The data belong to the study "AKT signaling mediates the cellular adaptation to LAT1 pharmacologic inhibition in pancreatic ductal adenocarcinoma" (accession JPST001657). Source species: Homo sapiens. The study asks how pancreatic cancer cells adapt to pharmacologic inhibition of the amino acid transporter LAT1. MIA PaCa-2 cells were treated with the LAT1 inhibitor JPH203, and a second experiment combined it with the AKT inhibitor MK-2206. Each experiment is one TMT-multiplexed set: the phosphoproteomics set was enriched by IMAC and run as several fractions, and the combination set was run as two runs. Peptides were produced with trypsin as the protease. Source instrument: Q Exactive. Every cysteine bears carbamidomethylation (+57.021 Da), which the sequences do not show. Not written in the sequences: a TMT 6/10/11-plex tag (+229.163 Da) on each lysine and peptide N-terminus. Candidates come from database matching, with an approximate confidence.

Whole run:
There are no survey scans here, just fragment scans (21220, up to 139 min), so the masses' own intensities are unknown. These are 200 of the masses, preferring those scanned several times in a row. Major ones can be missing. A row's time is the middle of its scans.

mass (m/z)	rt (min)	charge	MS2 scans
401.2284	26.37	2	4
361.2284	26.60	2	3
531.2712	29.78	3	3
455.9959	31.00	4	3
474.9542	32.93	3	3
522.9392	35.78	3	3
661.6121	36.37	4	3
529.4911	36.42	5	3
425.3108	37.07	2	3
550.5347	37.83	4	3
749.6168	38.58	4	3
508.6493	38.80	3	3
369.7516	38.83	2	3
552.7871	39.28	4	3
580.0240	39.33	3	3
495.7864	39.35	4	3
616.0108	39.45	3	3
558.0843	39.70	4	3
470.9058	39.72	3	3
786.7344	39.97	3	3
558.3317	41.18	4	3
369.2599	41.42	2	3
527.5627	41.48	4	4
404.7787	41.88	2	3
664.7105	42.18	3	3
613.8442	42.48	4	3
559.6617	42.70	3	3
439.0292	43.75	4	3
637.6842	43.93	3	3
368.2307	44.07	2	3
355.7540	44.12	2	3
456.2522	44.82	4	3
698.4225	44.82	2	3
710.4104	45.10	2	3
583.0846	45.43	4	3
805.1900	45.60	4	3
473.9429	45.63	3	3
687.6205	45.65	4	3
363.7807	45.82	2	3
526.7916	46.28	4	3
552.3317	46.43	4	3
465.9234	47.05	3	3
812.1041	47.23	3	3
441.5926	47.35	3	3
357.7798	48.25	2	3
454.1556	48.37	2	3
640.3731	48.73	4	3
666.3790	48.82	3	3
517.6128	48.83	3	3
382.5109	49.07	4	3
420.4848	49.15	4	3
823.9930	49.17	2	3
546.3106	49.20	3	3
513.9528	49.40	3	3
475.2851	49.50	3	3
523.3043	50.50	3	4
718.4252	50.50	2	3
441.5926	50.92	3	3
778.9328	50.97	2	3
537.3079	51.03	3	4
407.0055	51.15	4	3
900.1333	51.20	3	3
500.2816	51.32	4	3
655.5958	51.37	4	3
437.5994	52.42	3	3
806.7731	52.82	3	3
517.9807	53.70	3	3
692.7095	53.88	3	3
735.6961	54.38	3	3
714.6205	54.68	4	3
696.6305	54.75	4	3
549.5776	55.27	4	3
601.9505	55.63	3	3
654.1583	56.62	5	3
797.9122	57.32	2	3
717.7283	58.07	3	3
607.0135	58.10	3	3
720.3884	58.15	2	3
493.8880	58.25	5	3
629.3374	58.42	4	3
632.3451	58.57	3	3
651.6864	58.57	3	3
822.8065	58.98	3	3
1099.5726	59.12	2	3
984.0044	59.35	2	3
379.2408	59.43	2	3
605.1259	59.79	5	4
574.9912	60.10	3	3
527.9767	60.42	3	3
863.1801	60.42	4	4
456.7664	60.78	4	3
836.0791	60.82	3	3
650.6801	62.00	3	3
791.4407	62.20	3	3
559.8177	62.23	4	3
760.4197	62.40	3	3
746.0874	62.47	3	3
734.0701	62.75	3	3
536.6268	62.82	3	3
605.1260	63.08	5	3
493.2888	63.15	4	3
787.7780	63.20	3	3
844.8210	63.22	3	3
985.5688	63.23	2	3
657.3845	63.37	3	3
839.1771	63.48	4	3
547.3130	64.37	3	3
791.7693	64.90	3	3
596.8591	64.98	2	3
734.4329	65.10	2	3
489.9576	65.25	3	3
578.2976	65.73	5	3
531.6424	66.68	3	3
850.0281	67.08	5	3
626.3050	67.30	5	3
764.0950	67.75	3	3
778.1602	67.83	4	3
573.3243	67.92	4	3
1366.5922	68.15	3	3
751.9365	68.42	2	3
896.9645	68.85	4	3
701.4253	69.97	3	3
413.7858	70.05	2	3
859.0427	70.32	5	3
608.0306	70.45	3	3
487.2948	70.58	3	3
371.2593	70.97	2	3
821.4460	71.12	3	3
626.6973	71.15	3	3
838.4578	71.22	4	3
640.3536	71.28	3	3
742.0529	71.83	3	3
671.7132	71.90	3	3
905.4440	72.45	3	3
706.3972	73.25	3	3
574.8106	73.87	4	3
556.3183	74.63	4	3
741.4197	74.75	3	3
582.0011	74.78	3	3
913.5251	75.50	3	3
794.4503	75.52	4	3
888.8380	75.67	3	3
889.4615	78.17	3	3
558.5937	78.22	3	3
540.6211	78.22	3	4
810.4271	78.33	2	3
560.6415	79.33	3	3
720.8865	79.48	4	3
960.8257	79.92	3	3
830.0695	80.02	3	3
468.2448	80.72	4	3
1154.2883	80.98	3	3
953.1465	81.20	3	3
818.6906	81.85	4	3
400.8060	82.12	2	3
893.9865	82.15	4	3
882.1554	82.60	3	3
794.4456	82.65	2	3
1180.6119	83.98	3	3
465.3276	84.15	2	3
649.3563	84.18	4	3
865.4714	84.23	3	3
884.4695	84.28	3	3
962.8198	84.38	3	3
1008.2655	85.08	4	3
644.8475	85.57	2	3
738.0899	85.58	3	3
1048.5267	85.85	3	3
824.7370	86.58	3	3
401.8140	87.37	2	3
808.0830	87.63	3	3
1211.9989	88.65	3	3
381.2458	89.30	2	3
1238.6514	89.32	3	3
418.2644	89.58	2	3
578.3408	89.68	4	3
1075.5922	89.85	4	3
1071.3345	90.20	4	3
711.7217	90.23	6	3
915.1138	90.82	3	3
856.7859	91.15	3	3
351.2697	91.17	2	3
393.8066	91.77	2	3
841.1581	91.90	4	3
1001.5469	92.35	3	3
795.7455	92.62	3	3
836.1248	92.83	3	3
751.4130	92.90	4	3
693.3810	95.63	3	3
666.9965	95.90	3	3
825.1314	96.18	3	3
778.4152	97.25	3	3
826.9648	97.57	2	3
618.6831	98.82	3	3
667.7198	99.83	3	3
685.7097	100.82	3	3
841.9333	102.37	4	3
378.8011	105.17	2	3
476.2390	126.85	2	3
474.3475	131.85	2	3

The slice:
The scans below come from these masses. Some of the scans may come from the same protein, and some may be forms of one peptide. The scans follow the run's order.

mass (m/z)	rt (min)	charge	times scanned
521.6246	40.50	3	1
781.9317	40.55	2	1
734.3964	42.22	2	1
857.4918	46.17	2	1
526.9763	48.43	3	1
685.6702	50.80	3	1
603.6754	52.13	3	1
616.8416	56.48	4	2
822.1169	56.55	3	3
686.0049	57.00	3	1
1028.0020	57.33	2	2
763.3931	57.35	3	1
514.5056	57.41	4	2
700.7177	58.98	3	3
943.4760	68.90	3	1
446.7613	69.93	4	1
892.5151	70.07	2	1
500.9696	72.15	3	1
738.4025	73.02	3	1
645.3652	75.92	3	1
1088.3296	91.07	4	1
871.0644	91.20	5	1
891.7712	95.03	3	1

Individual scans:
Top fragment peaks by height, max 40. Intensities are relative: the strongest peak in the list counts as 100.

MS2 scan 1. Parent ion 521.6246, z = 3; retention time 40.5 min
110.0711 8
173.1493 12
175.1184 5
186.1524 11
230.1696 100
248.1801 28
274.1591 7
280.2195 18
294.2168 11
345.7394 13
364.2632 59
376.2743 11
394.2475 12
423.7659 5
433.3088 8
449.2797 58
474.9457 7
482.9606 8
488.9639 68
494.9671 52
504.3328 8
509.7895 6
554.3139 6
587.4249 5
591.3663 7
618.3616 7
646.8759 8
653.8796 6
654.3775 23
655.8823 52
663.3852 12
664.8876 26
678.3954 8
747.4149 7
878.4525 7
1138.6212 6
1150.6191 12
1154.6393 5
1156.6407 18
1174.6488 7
Labelled peaks:
- y_1, 376.2743
- y_3, 504.3328
- y_4, 591.3663
- y_5, 678.3954
- b_1, 587.4249
- b_1²⁺, 294.2168
- y_6-H3PO4, 747.4149
- y_7-H3PO4, 878.4525
- b_3-H3PO4²⁺, 394.2475
- b_6-H3PO4²⁺, 509.7895
- prec-H3PO4³⁺, 488.9639
- whole tag, 230.1696
ID: KMS[Phospho]SSGAK [99%]
Source protein: 2',3'-cyclic-nucleotide 3'-phosphodiesterase (CNP, P09543)

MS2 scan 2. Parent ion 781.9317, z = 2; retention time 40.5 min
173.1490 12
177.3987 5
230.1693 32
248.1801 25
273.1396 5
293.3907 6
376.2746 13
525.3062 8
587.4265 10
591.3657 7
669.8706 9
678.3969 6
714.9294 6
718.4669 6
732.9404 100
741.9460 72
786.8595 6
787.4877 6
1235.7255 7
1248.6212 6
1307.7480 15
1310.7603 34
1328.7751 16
The same neutral mass as scan 1, at another charge and at about the same time. Recurring here: that scan's b_1, y_1, y_4 and y_5.
Labelled peaks:
- y_1, 376.2746
- y_4, 591.3657
- y_5, 678.3969
- b_1, 587.4265
- b_2, 718.4669
- b_3-H3PO4, 787.4877
- prec-H3PO4²⁺, 732.9404
- whole tag, 230.1693
ID: KMS[Phospho]SSGAK [98%]
Source protein: 2',3'-cyclic-nucleotide 3'-phosphodiesterase (CNP, P09543)

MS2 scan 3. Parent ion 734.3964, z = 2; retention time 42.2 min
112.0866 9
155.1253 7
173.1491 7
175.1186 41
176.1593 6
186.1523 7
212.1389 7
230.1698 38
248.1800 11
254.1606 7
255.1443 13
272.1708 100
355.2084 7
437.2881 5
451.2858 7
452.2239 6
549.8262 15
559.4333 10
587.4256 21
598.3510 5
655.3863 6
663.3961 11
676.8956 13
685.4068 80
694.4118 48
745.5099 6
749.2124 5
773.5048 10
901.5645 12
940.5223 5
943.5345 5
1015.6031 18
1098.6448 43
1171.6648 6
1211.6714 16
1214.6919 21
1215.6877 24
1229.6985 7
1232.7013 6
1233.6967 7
Labelled peaks:
- y_1, 175.1186
- y_2, 272.1708
- b_1, 587.4256
- b_2, 773.5048
- b_3, 901.5645
- b_4, 1015.6031
- y_2-H2O, 254.1606
- y_2-NH3, 255.1443
- y_3-H3PO4, 355.2084
- b_5-H3PO4, 1098.6448
- b_5-H3PO4²⁺, 549.8262
- b_6-H3PO4²⁺, 598.3510
- a_1, 559.4333
- a_2, 745.5099
- prec-H3PO4²⁺, 685.4068
- imm(R-NH3), 112.0866
- whole tag, 230.1698
ID: KWQNT[Phospho]PR [99%]
Source protein: Nucleoporin p58/p45 (NUP58, Q9BVL2)

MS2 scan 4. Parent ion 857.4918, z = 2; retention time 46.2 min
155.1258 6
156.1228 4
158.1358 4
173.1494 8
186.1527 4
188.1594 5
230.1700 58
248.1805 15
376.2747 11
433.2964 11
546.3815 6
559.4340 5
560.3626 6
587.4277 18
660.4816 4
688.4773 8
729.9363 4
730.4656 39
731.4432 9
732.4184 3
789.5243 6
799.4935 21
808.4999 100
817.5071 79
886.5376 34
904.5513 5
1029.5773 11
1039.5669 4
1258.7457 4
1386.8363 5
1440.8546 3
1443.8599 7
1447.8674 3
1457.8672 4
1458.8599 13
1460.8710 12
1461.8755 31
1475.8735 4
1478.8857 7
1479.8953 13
Labelled peaks:
- y_1, 376.2747
- y_2, 433.2964
- y_3, 546.3815
- y_5, 730.4656
- b_1, 587.4277
- b_2, 688.4773
- y_8-H3PO4, 1029.5773
- b_4-H3PO4, 886.5376
- a_1, 559.4340
- a_2, 660.4816
- a_3, 789.5243
- prec-H3PO4²⁺, 808.4999
- whole tag, 230.1700
ID: KTES[Phospho]PSLGK [95%]
Source protein: G protein-regulated inducer of neurite outgrowth 1 (GPRIN1, Q7Z2K8)

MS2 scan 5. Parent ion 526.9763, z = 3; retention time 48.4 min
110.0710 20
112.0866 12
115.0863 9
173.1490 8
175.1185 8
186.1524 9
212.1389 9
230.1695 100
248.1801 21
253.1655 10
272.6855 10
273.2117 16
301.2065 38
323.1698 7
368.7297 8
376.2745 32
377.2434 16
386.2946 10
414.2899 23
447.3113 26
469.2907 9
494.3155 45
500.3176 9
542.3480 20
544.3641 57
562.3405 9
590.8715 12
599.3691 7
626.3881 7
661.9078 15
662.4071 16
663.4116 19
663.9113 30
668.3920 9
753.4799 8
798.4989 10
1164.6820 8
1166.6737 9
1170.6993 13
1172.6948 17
Labelled peaks:
- y_1, 376.2745
- y_2, 447.3113
- y_3, 544.3641
- y_3²⁺, 272.6855
- b_1, 301.2065
- b_2, 414.2899
- b_3, 542.3480
- b_4, 599.3691
- y_9-H3PO4²⁺, 590.8715
- b_5-H3PO4, 668.3920
- b_7-H3PO4²⁺, 469.2907
- a_1, 273.2117
- a_2, 386.2946
- prec-H3PO4³⁺, 494.3155
- imm(R-NH3), 112.0866
- whole tag, 230.1695
ID: AIQGS[Phospho]LRPAK [99%]
Source protein: Angiomotin-like protein 2 (AMOTL2, Q9Y2J4)

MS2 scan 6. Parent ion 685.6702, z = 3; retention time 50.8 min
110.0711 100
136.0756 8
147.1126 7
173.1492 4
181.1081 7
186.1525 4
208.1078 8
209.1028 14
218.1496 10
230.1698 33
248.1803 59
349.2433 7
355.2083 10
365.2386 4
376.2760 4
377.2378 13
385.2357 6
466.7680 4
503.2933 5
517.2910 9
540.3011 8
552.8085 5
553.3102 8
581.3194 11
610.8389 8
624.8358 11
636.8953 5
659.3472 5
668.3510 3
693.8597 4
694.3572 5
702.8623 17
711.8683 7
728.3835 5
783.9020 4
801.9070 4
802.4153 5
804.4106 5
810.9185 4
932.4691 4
Labelled peaks:
- y_1, 376.2760
- b_1, 377.2378
- b_2, 540.3011
- b_4, 804.4106
- b_6, 932.4691
- a_1, 349.2433
- imm(H), 110.0711
- imm(Y), 136.0756
- whole tag, 230.1698
ID: FYYTAGSSS[Phospho]PTHAK [40%]; or FYYTAGSSSPT[Phospho]HAK [25%]; or FYYTAGSS[Phospho]SPTHAK [15%]; or FYYTAGS[Phospho]SSPTHAK [10%]
Source protein: Claudin-11 (CLDN11, O75508)

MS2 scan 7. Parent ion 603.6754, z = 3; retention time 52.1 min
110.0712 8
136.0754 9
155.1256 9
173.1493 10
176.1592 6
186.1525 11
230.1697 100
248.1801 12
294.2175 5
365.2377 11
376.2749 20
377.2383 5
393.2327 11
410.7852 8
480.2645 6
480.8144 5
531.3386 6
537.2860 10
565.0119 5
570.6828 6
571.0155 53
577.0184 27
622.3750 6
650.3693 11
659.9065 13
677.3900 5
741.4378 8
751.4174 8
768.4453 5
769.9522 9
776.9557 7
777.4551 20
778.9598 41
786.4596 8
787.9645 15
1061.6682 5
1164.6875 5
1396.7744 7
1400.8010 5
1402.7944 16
Labelled peaks:
- y_1, 376.2749
- y_3²⁺, 410.7852
- b_1, 393.2327
- b_2, 480.2645
- b_3, 537.2860
- b_4, 650.3693
- b_5, 751.4174
- y_5-H3PO4²⁺, 480.8144
- y_6-H3PO4, 1061.6682
- y_6-H3PO4²⁺, 531.3386
- y_9-H3PO4²⁺, 659.9065
- a_1, 365.2377
- a_4, 622.3750
- prec-H3PO4³⁺, 571.0155
- imm(Y), 136.0754
- whole tag, 230.1697
ID: YSGLTAS[Phospho]SKK [95%]
Source protein: Uncharacterized protein KIAA1143 (KIAA1143, Q96AT1)

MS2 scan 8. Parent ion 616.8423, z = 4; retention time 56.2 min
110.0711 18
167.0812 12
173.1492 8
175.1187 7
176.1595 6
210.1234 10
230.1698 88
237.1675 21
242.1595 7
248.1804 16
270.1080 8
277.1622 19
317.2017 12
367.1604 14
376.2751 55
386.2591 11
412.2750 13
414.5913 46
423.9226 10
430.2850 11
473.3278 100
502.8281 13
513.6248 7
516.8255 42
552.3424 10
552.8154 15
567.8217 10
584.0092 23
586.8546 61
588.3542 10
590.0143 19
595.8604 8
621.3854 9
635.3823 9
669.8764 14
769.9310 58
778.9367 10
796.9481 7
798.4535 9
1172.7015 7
Labelled peaks:
- y_1, 376.2751
- y_2, 473.3278
- y_2²⁺, 237.1675
- b_1, 317.2017
- b_2, 430.2850
- b_4, 588.3542
- b_6²⁺, 516.8255
- b_7²⁺, 552.3424
- b_2-H2O, 412.2750
- b_8-H3PO4, 1172.7015
- b_8-H3PO4²⁺, 586.8546
- b_9-H3PO4²⁺, 635.3823
- b_12-H3PO4²⁺, 769.9310
- internal PGD, 270.1080
- internal PPGD, 367.1604
- whole tag, 230.1698
ID: SISASKAS[Phospho]PPGDLQNPK [99%]
Source protein: DNA fragmentation factor subunit alpha (DFFA, O00273)

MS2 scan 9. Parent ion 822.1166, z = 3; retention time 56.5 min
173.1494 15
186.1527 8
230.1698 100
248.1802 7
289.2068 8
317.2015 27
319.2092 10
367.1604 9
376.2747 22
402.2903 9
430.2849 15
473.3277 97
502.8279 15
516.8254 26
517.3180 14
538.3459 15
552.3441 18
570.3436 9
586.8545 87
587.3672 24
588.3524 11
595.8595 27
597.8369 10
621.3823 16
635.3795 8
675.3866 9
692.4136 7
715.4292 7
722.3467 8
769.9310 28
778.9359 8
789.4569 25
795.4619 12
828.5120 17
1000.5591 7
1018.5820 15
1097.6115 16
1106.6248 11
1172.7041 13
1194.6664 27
Same neutral mass as scan 8, in a different charge state and at about the same time. Shared peaks include that scan's b_1, b_2, b_4, b_6²⁺, b_7²⁺, y_1 and y_2.
Labelled peaks:
- y_1, 376.2747
- y_2, 473.3277
- y_3, 587.3672
- y_4, 715.4292
- y_5, 828.5120
- y_7, 1000.5591
- y_8, 1097.6115
- y_9, 1194.6664
- y_9²⁺, 597.8369
- b_1, 317.2015
- b_2, 430.2849
- b_3, 517.3180
- b_4, 588.3524
- b_5, 675.3866
- b_6²⁺, 516.8254
- b_7²⁺, 552.3441
- b_4-H2O, 570.3436
- b_8-H3PO4, 1172.7041
- b_8-H3PO4²⁺, 586.8545
- b_9-H3PO4²⁺, 635.3795
- b_12-H3PO4²⁺, 769.9310
- a_1, 289.2068
- a_2, 402.2903
- prec-H3PO4³⁺, 789.4569
- internal PPGD, 367.1604
- whole tag, 230.1698
ID: SISASKAS[Phospho]PPGDLQNPK [99%]
Source protein: DNA fragmentation factor subunit alpha (DFFA, O00273)

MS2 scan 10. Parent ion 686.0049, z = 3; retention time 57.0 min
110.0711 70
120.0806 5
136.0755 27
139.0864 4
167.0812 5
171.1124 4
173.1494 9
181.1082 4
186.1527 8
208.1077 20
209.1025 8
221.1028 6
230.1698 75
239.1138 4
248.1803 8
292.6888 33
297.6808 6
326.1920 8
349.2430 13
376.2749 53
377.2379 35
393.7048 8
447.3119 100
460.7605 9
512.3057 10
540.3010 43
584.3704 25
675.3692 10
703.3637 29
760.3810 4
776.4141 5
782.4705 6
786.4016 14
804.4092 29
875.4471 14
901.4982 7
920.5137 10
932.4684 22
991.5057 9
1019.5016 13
Labelled peaks:
- y_1, 376.2749
- y_2, 447.3119
- y_3, 584.3704
- y_3²⁺, 292.6888
- y_5, 782.4705
- b_1, 377.2379
- b_2, 540.3010
- b_3, 703.3637
- b_4, 804.4092
- b_5, 875.4471
- b_6, 932.4684
- b_7, 1019.5016
- b_4-H2O, 786.4016
- a_1, 349.2430
- a_2, 512.3057
- a_3, 675.3692
- a_4, 776.4141
- a_7, 991.5057
- internal HA-CO, 181.1082
- internal HA, 209.1025
- internal TH-H2O, 221.1028
- internal TH, 239.1138
- imm(H), 110.0711
- imm(F), 120.0806
- imm(Y), 136.0755
- whole tag, 230.1698
ID: FYYTAGSSS[Phospho]PTHAK via the M+1 peak [80%]; or FYYTAGSS[Phospho]SPTHAK via the M+1 peak [15%]
Source protein: Claudin-11 (CLDN11, O75508)

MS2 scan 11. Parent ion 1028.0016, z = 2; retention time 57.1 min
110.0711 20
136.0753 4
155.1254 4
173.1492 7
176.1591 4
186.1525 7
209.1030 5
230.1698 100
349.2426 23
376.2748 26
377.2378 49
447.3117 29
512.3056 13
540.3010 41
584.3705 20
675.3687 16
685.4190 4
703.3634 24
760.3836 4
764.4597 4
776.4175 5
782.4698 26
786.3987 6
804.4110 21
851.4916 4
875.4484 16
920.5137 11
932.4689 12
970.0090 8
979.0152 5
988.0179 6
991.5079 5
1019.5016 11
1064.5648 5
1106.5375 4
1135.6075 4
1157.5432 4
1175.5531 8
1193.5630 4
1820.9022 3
Labelled peaks:
- y_1, 376.2748
- y_2, 447.3117
- y_3, 584.3705
- y_4, 685.4190
- y_5, 782.4698
- b_1, 377.2378
- b_2, 540.3010
- b_3, 703.3634
- b_4, 804.4110
- b_5, 875.4484
- b_6, 932.4689
- b_7, 1019.5016
- b_8, 1106.5375
- y_5-H2O, 764.4597
- y_6-H3PO4, 851.4916
- b_4-H2O, 786.3987
- b_9-H3PO4, 1175.5531
- a_1, 349.2426
- a_2, 512.3056
- a_3, 675.3687
- a_4, 776.4175
- a_7, 991.5079
- prec-H3PO4²⁺, 979.0152
- internal HA, 209.1030
- imm(H), 110.0711
- imm(Y), 136.0753
- whole tag, 230.1698
ID: FYYTAGSSS[Phospho]PTHAK [98%]
Source protein: Claudin-11 (CLDN11, O75508)

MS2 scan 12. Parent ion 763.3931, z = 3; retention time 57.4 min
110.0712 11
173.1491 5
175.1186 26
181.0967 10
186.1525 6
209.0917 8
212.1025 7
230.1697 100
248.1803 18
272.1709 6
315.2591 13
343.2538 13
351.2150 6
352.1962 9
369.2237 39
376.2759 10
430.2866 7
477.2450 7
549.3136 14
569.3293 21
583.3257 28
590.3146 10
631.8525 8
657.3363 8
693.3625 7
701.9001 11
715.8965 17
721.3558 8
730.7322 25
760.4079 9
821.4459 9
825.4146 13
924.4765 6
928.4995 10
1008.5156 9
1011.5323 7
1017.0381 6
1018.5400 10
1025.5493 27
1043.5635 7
Labelled peaks:
- y_1, 175.1186
- y_2, 272.1709
- y_3, 369.2237
- b_1, 343.2538
- b_2, 430.2866
- b_3, 590.3146
- b_4, 721.3558
- b_6²⁺, 583.3257
- b_7²⁺, 631.8525
- b_9²⁺, 715.8965
- b_11²⁺, 821.4459
- y_3-H2O, 351.2150
- y_3-NH3, 352.1962
- y_5-H3PO4, 549.3136
- y_7-H3PO4, 760.4079
- y_9-H3PO4, 928.4995
- y_10-H3PO4, 1025.5493
- y_15-H3PO4²⁺, 924.4765
- a_1, 315.2591
- a_4, 693.3625
- prec-H3PO4³⁺, 730.7322
- internal PN, 212.1025
- internal PPAPN, 477.2450
- whole tag, 230.1697
ID: ISCMSKPPAPNPT[Phospho]PPR [99%]
Source protein: Dual specificity mitogen-activated protein kinase kinase 3 (MAP2K3, P46734)

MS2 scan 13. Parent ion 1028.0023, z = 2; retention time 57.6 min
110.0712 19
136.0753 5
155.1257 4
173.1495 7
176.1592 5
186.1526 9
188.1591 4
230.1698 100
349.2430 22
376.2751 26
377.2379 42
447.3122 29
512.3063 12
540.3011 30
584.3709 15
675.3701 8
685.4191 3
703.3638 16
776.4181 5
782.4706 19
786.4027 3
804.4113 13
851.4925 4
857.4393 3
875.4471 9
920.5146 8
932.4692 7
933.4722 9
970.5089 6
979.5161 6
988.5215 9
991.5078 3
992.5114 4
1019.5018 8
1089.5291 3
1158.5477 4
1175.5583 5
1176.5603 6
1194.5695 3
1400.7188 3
Same precursor as scan 11. Shared peaks include scan 11's b_5, b_6, b_7, y_1, y_2, y_3, y_4 and y_5.
Labelled peaks:
- y_1, 376.2751
- y_2, 447.3122
- y_3, 584.3709
- y_4, 685.4191
- y_5, 782.4706
- b_1, 377.2379
- b_2, 540.3011
- b_3, 703.3638
- b_4, 804.4113
- b_5, 875.4471
- b_6, 932.4692
- b_7, 1019.5018
- y_6-H3PO4, 851.4925
- b_4-H2O, 786.4027
- b_5-H2O, 857.4393
- b_9-H3PO4, 1175.5583
- a_1, 349.2430
- a_2, 512.3063
- a_3, 675.3701
- a_4, 776.4181
- a_7, 991.5078
- imm(H), 110.0712
- imm(Y), 136.0753
- whole tag, 230.1698
- b_9-H3PO4 iso1, 1176.5603
ID: FYYTAGSSS[Phospho]PTHAK [90%]; or FYYTAGSS[Phospho]SPTHAK [5%]
Source protein: Claudin-11 (CLDN11, O75508)

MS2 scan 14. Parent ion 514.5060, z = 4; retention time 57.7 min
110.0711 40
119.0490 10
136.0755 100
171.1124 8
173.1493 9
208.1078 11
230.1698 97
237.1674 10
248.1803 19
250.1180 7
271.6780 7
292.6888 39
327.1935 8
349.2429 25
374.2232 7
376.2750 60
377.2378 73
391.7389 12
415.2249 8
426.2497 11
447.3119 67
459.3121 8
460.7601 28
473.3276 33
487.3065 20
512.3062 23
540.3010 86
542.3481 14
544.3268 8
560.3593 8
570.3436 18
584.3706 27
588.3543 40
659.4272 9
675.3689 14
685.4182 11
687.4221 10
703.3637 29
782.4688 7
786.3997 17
The same neutral mass as scan 13, in a different charge state and at about the same time. The peaks in common include scan 13's b_1, b_2, b_3, y_1, y_2, y_3, y_4 and y_5.
Labelled peaks:
- y_1, 376.2750
- y_2, 447.3119
- y_3, 584.3706
- y_3²⁺, 292.6888
- y_4, 685.4182
- y_5, 782.4688
- y_5²⁺, 391.7389
- b_1, 377.2378
- b_2, 540.3010
- b_3, 703.3637
- y_6-H3PO4²⁺, 426.2497
- b_4-H2O, 786.3997
- a_1, 349.2429
- a_2, 512.3062
- a_3, 675.3689
- imm(H), 110.0711
- imm(Y), 136.0755
- whole tag, 230.1698
ID: FYYTAGSSS[Phospho]PTHAK [80%]; or FYYT[Phospho]AGSSSPTHAK [10%]; or FYYTAGS[Phospho]SSPTHAK [5%]
Source protein: Claudin-11 (CLDN11, O75508)

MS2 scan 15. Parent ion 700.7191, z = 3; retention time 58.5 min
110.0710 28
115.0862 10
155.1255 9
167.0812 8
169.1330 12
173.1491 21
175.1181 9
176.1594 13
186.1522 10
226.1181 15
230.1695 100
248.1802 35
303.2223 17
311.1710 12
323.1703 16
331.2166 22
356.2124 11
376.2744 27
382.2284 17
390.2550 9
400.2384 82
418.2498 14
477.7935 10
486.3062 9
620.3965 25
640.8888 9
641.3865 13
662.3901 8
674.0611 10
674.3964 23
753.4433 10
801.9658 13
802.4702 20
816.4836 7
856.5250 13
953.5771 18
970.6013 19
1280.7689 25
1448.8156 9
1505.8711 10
Labelled peaks:
- y_1, 376.2744
- y_3, 620.3965
- y_6, 970.6013
- y_9, 1280.7689
- y_9²⁺, 640.8888
- y_11, 1505.8711
- y_11²⁺, 753.4433
- y_12²⁺, 801.9658
- b_1, 331.2166
- y_5-NH3, 856.5250
- y_6-NH3, 953.5771
- b_2-H3PO4, 400.2384
- a_1, 303.2223
- internal PVN, 311.1710
- internal PPQ, 323.1703
- whole tag, 230.1695
- y_9²⁺ iso1, 641.3865
- y_12²⁺ iso1, 802.4702
ID: TS[Phospho]PPQPVNPPRPFK [99%]
Source protein: PHD finger protein 20-like protein 1 (PHF20L1, A8MW92)

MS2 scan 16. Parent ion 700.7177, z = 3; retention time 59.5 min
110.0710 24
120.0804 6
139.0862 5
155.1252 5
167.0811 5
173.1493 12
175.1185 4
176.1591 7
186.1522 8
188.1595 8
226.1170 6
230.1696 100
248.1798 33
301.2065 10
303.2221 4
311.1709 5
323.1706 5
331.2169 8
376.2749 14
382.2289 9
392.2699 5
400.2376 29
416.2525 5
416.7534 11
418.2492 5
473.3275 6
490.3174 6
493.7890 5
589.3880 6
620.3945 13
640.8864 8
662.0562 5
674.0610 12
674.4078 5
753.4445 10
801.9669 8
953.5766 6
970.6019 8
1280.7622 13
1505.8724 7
Same precursor as scan 15. Shared peaks include scan 15's y_1, y_3, y_6, y_9, y_9²⁺, y_11, y_11²⁺ and y_12²⁺.
Labelled peaks:
- y_1, 376.2749
- y_3, 620.3945
- y_6, 970.6019
- y_9, 1280.7622
- y_9²⁺, 640.8864
- y_11, 1505.8724
- y_11²⁺, 753.4445
- y_12²⁺, 801.9669
- b_1, 331.2169
- y_6-NH3, 953.5766
- b_2-H3PO4, 400.2376
- a_1, 303.2221
- internal PVN, 311.1709
- internal PPQ, 323.1706
- imm(F), 120.0804
- whole tag, 230.1696
ID: TS[Phospho]PPQPVNPPRPFK [99%]
Source protein: PHD finger protein 20-like protein 1 (PHF20L1, A8MW92)

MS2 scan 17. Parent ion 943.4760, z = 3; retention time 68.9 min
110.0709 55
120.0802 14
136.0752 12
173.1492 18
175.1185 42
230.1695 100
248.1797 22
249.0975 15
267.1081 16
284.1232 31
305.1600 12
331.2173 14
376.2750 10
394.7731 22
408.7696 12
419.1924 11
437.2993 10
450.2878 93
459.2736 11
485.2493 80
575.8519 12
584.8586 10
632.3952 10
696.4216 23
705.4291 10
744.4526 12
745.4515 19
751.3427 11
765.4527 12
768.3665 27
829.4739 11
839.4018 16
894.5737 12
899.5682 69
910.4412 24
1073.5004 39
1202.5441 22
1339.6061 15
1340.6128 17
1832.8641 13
Labelled peaks:
- y_1, 175.1185
- y_3, 485.2493
- y_6, 768.3665
- y_7, 839.4018
- y_8, 910.4412
- y_9, 1073.5004
- y_10, 1202.5441
- y_11, 1339.6061
- b_1, 331.2173
- b_2, 459.2736
- b_3²⁺, 408.7696
- y_2-NH3, 305.1600
- y_6-NH3, 751.3427
- b_4-H3PO4, 899.5682
- b_4-H3PO4²⁺, 450.2878
- b_7-H3PO4²⁺, 575.8519
- b_8-H3PO4²⁺, 632.3952
- b_9-H3PO4²⁺, 696.4216
- b_11-H3PO4²⁺, 829.4739
- internal HE-H2O, 249.0975
- internal HE, 267.1081
- internal PAD, 284.1232
- imm(H), 110.0709
- imm(F), 120.0802
- imm(Y), 136.0752
- whole tag, 230.1695
- y_11 iso1, 1340.6128
ID: TQKT[Phospho]PPGLQHEYAAPADYFR [99%]
Source protein: Nucleoporin p58/p45 (NUP58, Q9BVL2)

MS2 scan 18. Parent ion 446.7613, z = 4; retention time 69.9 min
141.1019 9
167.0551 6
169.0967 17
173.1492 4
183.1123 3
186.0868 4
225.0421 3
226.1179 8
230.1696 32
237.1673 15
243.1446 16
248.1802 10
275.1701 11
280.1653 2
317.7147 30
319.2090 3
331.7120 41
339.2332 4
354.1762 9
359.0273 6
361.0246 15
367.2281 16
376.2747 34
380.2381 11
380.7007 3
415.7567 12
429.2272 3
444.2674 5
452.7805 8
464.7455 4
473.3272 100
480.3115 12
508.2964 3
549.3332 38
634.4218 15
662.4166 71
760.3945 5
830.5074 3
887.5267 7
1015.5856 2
Labelled peaks:
- y_1, 376.2747
- y_2, 473.3272
- y_2²⁺, 237.1673
- b_1, 367.2281
- b_2, 480.3115
- b_4, 760.3945
- b_4²⁺, 380.7007
- b_5²⁺, 429.2272
- b_6²⁺, 464.7455
- b_3-H3PO4, 549.3332
- b_3-H3PO4²⁺, 275.1701
- b_4-H3PO4, 662.4166
- b_4-H3PO4²⁺, 331.7120
- b_5-H3PO4²⁺, 380.2381
- b_6-H3PO4, 830.5074
- b_6-H3PO4²⁺, 415.7567
- b_7-H3PO4, 887.5267
- b_7-H3PO4²⁺, 444.2674
- b_8-H3PO4, 1015.5856
- b_8-H3PO4²⁺, 508.2964
- a_1, 339.2332
- internal PA-CO, 141.1019
- internal PA, 169.0967
- internal GQ, 186.0868
- internal PAG, 226.1179
- internal PAGQ, 354.1762
- whole tag, 230.1696
ID: HLS[Phospho]LPAGQVVPK [99%]
Source protein: Hyccin 2 (HYCC2, Q8IXS8)

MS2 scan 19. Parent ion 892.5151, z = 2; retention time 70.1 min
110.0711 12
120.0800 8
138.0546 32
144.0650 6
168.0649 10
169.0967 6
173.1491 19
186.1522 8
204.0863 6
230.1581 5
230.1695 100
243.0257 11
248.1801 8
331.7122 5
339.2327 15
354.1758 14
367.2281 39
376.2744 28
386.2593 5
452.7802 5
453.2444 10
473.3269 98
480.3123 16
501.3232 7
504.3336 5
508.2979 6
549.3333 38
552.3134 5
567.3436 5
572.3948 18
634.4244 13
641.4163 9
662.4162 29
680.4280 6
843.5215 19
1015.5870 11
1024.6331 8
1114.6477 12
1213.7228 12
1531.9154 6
Same neutral mass as scan 18, in a different charge state and at about the same time. The peaks in common include scan 18's b_1, b_2, y_1 and y_2.
Labelled peaks:
- y_1, 376.2744
- y_2, 473.3269
- y_3, 572.3948
- y_8, 1024.6331
- b_1, 367.2281
- b_2, 480.3123
- b_3-H3PO4, 549.3333
- b_4-H3PO4, 662.4162
- b_8-H3PO4, 1015.5870
- b_8-H3PO4²⁺, 508.2979
- b_9-H3PO4, 1114.6477
- b_10-H3PO4, 1213.7228
- a_1, 339.2327
- prec-H3PO4²⁺, 843.5215
- internal PA, 169.0967
- internal PAGQ, 354.1758
- internal PAGQV, 453.2444
- internal PAGQVV, 552.3134
- imm(H), 110.0711
- whole tag, 230.1695
ID: HLS[Phospho]LPAGQVVPK [99%]
Source protein: Hyccin 2 (HYCC2, Q8IXS8)

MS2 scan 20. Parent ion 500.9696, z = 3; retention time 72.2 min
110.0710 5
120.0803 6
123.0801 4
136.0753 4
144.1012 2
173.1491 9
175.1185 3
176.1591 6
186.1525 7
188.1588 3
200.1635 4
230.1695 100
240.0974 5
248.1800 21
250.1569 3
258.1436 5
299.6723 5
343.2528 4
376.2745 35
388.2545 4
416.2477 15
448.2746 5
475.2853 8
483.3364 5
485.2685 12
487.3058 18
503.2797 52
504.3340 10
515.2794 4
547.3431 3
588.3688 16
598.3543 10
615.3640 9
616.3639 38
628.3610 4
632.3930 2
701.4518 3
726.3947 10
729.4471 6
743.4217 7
Labelled peaks:
- y_1, 376.2745
- y_2, 504.3340
- y_3, 632.3930
- y_4, 729.4471
- b_3, 547.3431
- y_2-NH3, 487.3058
- y_3-NH3, 615.3640
- b_2-H2O, 416.2477
- imm(F), 120.0803
- whole tag, 230.1695
ID: GFLPQPQQK [99%]
Source protein: Unconventional myosin-IXa (MYO9A, B2RTY4)

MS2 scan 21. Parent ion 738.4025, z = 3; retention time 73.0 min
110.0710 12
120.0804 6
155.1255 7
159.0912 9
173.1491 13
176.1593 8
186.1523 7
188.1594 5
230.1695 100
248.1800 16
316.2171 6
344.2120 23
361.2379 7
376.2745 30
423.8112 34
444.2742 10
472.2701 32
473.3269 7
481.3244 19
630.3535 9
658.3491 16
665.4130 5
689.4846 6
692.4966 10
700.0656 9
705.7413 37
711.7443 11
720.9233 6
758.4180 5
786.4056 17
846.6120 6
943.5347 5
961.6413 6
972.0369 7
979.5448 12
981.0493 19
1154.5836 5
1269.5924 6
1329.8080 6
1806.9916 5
Labelled peaks:
- y_1, 376.2745
- y_3, 846.6120
- y_3²⁺, 423.8112
- y_4, 961.6413
- y_4²⁺, 481.3244
- b_1, 344.2120
- b_2, 472.2701
- b_3, 658.3491
- b_4, 786.4056
- y_8-H3PO4, 1329.8080
- y_8-H3PO4²⁺, 665.4130
- b_8-H3PO4, 1154.5836
- b_9-H3PO4, 1269.5924
- a_1, 316.2171
- a_2, 444.2742
- a_3, 630.3535
- prec-H3PO4³⁺, 705.7413
- imm(W), 159.0912
- whole tag, 230.1695
ID: NQWQLS[Phospho]ADDLKK [99%]
Source protein: 2',3'-cyclic-nucleotide 3'-phosphodiesterase (CNP, P09543)

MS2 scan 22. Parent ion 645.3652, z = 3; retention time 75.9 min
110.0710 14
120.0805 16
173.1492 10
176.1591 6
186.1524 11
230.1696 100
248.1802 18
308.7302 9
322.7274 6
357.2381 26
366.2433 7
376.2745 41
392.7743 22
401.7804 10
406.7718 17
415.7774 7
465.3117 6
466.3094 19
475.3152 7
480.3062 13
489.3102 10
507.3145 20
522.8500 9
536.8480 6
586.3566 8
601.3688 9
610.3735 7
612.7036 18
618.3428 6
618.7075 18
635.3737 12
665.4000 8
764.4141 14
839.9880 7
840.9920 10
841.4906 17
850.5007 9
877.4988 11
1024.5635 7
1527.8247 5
Labelled peaks:
- y_1, 376.2745
- y_2, 507.3145
- y_3, 635.3737
- y_4, 764.4141
- y_5, 877.4988
- y_6, 1024.5635
- b_2²⁺, 322.7274
- y_3-NH3, 618.3428
- b_3-H3PO4²⁺, 357.2381
- b_4-H3PO4²⁺, 406.7718
- b_5-H3PO4²⁺, 480.3062
- b_6-H3PO4²⁺, 536.8480
- b_7-H3PO4²⁺, 601.3688
- b_8-H3PO4²⁺, 665.4000
- prec-H3PO4³⁺, 612.7036
- imm(F), 120.0805
- whole tag, 230.1696
ID: GKS[Phospho]VFLEQMK [99%]
Source protein: eIF5-mimic protein 2 (BZW1, Q7L1Q6)

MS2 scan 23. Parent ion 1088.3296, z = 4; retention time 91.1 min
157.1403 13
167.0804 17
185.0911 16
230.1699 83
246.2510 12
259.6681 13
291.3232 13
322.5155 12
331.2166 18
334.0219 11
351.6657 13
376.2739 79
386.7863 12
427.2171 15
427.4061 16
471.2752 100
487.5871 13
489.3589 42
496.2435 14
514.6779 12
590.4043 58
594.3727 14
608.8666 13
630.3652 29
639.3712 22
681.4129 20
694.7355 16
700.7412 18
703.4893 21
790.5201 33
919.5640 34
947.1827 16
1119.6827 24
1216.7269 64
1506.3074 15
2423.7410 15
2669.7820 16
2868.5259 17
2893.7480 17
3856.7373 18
Labelled peaks:
- y_1, 376.2739
- y_2, 489.3589
- y_3, 590.4043
- y_4, 703.4893
- y_5, 790.5201
- y_6, 919.5640
- y_8, 1119.6827
- y_9, 1216.7269
- y_9²⁺, 608.8666
- b_1, 331.2166
- b_3-H3PO4, 471.2752
- b_5-H3PO4, 681.4129
- b_10-H3PO4²⁺, 630.3652
- internal PS-H2O, 167.0804
- internal PS, 185.0911
- internal PSLE, 427.2171
- whole tag, 230.1699
ID: TAS[Phospho]PLPLRPDAPVEKS[Phospho]PEETATQVPSLESLTLK via the M+1 peak [65%]; or TAS[Phospho]PLPLRPDAPVEKSPEETAT[Phospho]QVPSLESLTLK via the M+1 peak [10%]; or TAS[Phospho]PLPLRPDAPVEKSPEET[Phospho]ATQVPSLESLTLK via the M+1 peak [10%]
Source protein: Chromodomain-helicase-DNA-binding protein 8 (CHD8, Q9HCK8)

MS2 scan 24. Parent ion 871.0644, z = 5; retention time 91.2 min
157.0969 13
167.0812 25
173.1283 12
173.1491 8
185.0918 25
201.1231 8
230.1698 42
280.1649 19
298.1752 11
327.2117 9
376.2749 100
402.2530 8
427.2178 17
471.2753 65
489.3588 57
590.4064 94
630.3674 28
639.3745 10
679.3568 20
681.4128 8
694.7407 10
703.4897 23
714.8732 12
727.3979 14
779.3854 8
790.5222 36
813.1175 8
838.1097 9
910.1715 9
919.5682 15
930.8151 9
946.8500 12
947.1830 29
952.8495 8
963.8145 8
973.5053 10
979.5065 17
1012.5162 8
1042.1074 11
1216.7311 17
Labelled peaks:
- y_1, 376.2749
- y_2, 489.3588
- y_3, 590.4064
- y_4, 703.4897
- y_5, 790.5222
- y_6, 919.5682
- y_9, 1216.7311
- b_2, 402.2530
- b_5, 779.3854
- b_10²⁺, 679.3568
- b_11²⁺, 714.8732
- b_3-H3PO4, 471.2753
- b_5-H3PO4, 681.4128
- b_10-H3PO4²⁺, 630.3674
- internal PS-CO, 157.0969
- internal PS-H2O, 167.0812
- internal SL-CO, 173.1283
- internal PS, 185.0918
- internal SL, 201.1231
- internal PSL-H2O, 280.1649
- internal PSL, 298.1752
- internal PSLE, 427.2178
- whole tag, 230.1698
ID: TAS[Phospho]PLPLRPDAPVEKS[Phospho]PEETATQVPSLESLTLK via the M+2 peak [65%]; or TAS[Phospho]PLPLRPDAPVEKSPEETAT[Phospho]QVPSLESLTLK via the M+2 peak [10%]; or TAS[Phospho]PLPLRPDAPVEKSPEET[Phospho]ATQVPSLESLTLK via the M+2 peak [10%]
Source protein: Chromodomain-helicase-DNA-binding protein 8 (CHD8, Q9HCK8)

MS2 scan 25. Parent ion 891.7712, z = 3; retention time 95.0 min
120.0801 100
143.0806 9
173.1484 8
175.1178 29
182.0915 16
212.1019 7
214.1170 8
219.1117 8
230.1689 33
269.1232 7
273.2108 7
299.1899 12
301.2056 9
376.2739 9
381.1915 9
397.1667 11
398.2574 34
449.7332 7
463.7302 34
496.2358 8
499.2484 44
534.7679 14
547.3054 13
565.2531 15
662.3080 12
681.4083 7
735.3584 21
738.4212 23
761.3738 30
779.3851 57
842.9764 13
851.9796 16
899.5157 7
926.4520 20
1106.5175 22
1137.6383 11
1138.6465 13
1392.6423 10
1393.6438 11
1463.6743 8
Labelled peaks:
- y_1, 175.1178
- y_5, 565.2531
- y_7, 735.3584
- y_10, 1106.5175
- y_13, 1392.6423
- y_14, 1463.6743
- b_1, 397.1667
- b_2, 496.2358
- b_5, 779.3851
- b_6, 926.4520
- b_2-H3PO4, 398.2574
- b_4-H2O, 662.3080
- b_5-H3PO4, 681.4083
- b_5-H2O, 761.3738
- b_7-H3PO4, 899.5157
- internal AA, 143.0806
- internal AAA, 214.1170
- internal FA, 219.1117
- imm(F), 120.0801
- whole tag, 230.1689
- y_13 iso1, 1393.6438
ID: S[Phospho]VPSVFAAAAAGTQGWQGLSSSER [90%]
Source protein: Angiomotin-like protein 2 (AMOTL2, Q9Y2J4)

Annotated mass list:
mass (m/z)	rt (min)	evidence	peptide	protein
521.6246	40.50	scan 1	KMS[Phospho]SSGAK	CNP
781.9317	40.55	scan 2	KMS[Phospho]SSGAK	CNP
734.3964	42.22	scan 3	KWQNT[Phospho]PR	NUP58
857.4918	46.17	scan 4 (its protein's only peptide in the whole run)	KTES[Phospho]PSLGK	GPRIN1 (rests on one peptide)
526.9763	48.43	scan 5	AIQGS[Phospho]LRPAK	AMOTL2
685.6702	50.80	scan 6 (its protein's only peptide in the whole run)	FYYTAGSSS[Phospho]PTHAK (site uncertain)	CLDN11 (rests on one peptide)
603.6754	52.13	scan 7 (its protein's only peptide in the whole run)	YSGLTAS[Phospho]SKK	KIAA1143 (rests on one peptide)
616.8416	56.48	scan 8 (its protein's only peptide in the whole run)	SISASKAS[Phospho]PPGDLQNPK	DFFA (rests on one peptide)
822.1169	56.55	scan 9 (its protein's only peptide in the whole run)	SISASKAS[Phospho]PPGDLQNPK	DFFA (rests on one peptide)
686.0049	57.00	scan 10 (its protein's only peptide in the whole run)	FYYTAGSSS[Phospho]PTHAK via the M+1 peak (site uncertain)	CLDN11 (rests on one peptide)
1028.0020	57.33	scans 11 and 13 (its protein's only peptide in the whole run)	FYYTAGSSS[Phospho]PTHAK	CLDN11 (rests on one peptide)
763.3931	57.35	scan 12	ISCMSKPPAPNPT[Phospho]PPR	MAP2K3
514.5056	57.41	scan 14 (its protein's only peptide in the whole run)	FYYTAGSSS[Phospho]PTHAK (site uncertain)	CLDN11 (rests on one peptide)
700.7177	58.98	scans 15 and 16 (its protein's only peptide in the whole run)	TS[Phospho]PPQPVNPPRPFK	PHF20L1 (rests on one peptide)
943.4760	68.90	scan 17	TQKT[Phospho]PPGLQHEYAAPADYFR	NUP58
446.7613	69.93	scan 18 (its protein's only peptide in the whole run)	HLS[Phospho]LPAGQVVPK	HYCC2 (rests on one peptide)
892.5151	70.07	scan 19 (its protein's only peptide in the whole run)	HLS[Phospho]LPAGQVVPK	HYCC2 (rests on one peptide)
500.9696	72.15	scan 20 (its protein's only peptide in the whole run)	GFLPQPQQK	MYO9A (rests on one peptide)
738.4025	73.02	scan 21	NQWQLS[Phospho]ADDLKK	CNP
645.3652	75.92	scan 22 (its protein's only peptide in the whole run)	GKS[Phospho]VFLEQMK	BZW1 (rests on one peptide)
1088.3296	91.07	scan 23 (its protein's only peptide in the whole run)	TAS[Phospho]PLPLRPDAPVEKS[Phospho]PEETATQVPSLESLTLK via the M+1 peak (site uncertain)	CHD8 (rests on one peptide)
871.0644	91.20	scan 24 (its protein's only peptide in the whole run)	TAS[Phospho]PLPLRPDAPVEKS[Phospho]PEETATQVPSLESLTLK via the M+2 peak (site uncertain)	CHD8 (rests on one peptide)
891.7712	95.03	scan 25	S[Phospho]VPSVFAAAAAGTQGWQGLSSSER	AMOTL2

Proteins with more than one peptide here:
- Scans 1, 2 and 21: 2 peptides of 2',3'-cyclic-nucleotide 3'-phosphodiesterase (CNP, P09543). These scans cover residues 20-27 and 165-176 of its 421 residues.
- Scans 3 and 17: 2 peptides of Nucleoporin p58/p45 (NUP58, Q9BVL2). These scans cover residues 328-347 and 441-447 of its 599 residues.
- Scans 5 and 25: 2 peptides of Angiomotin-like protein 2 (AMOTL2, Q9Y2J4). These scans cover residues 657-690 of its 779 residues.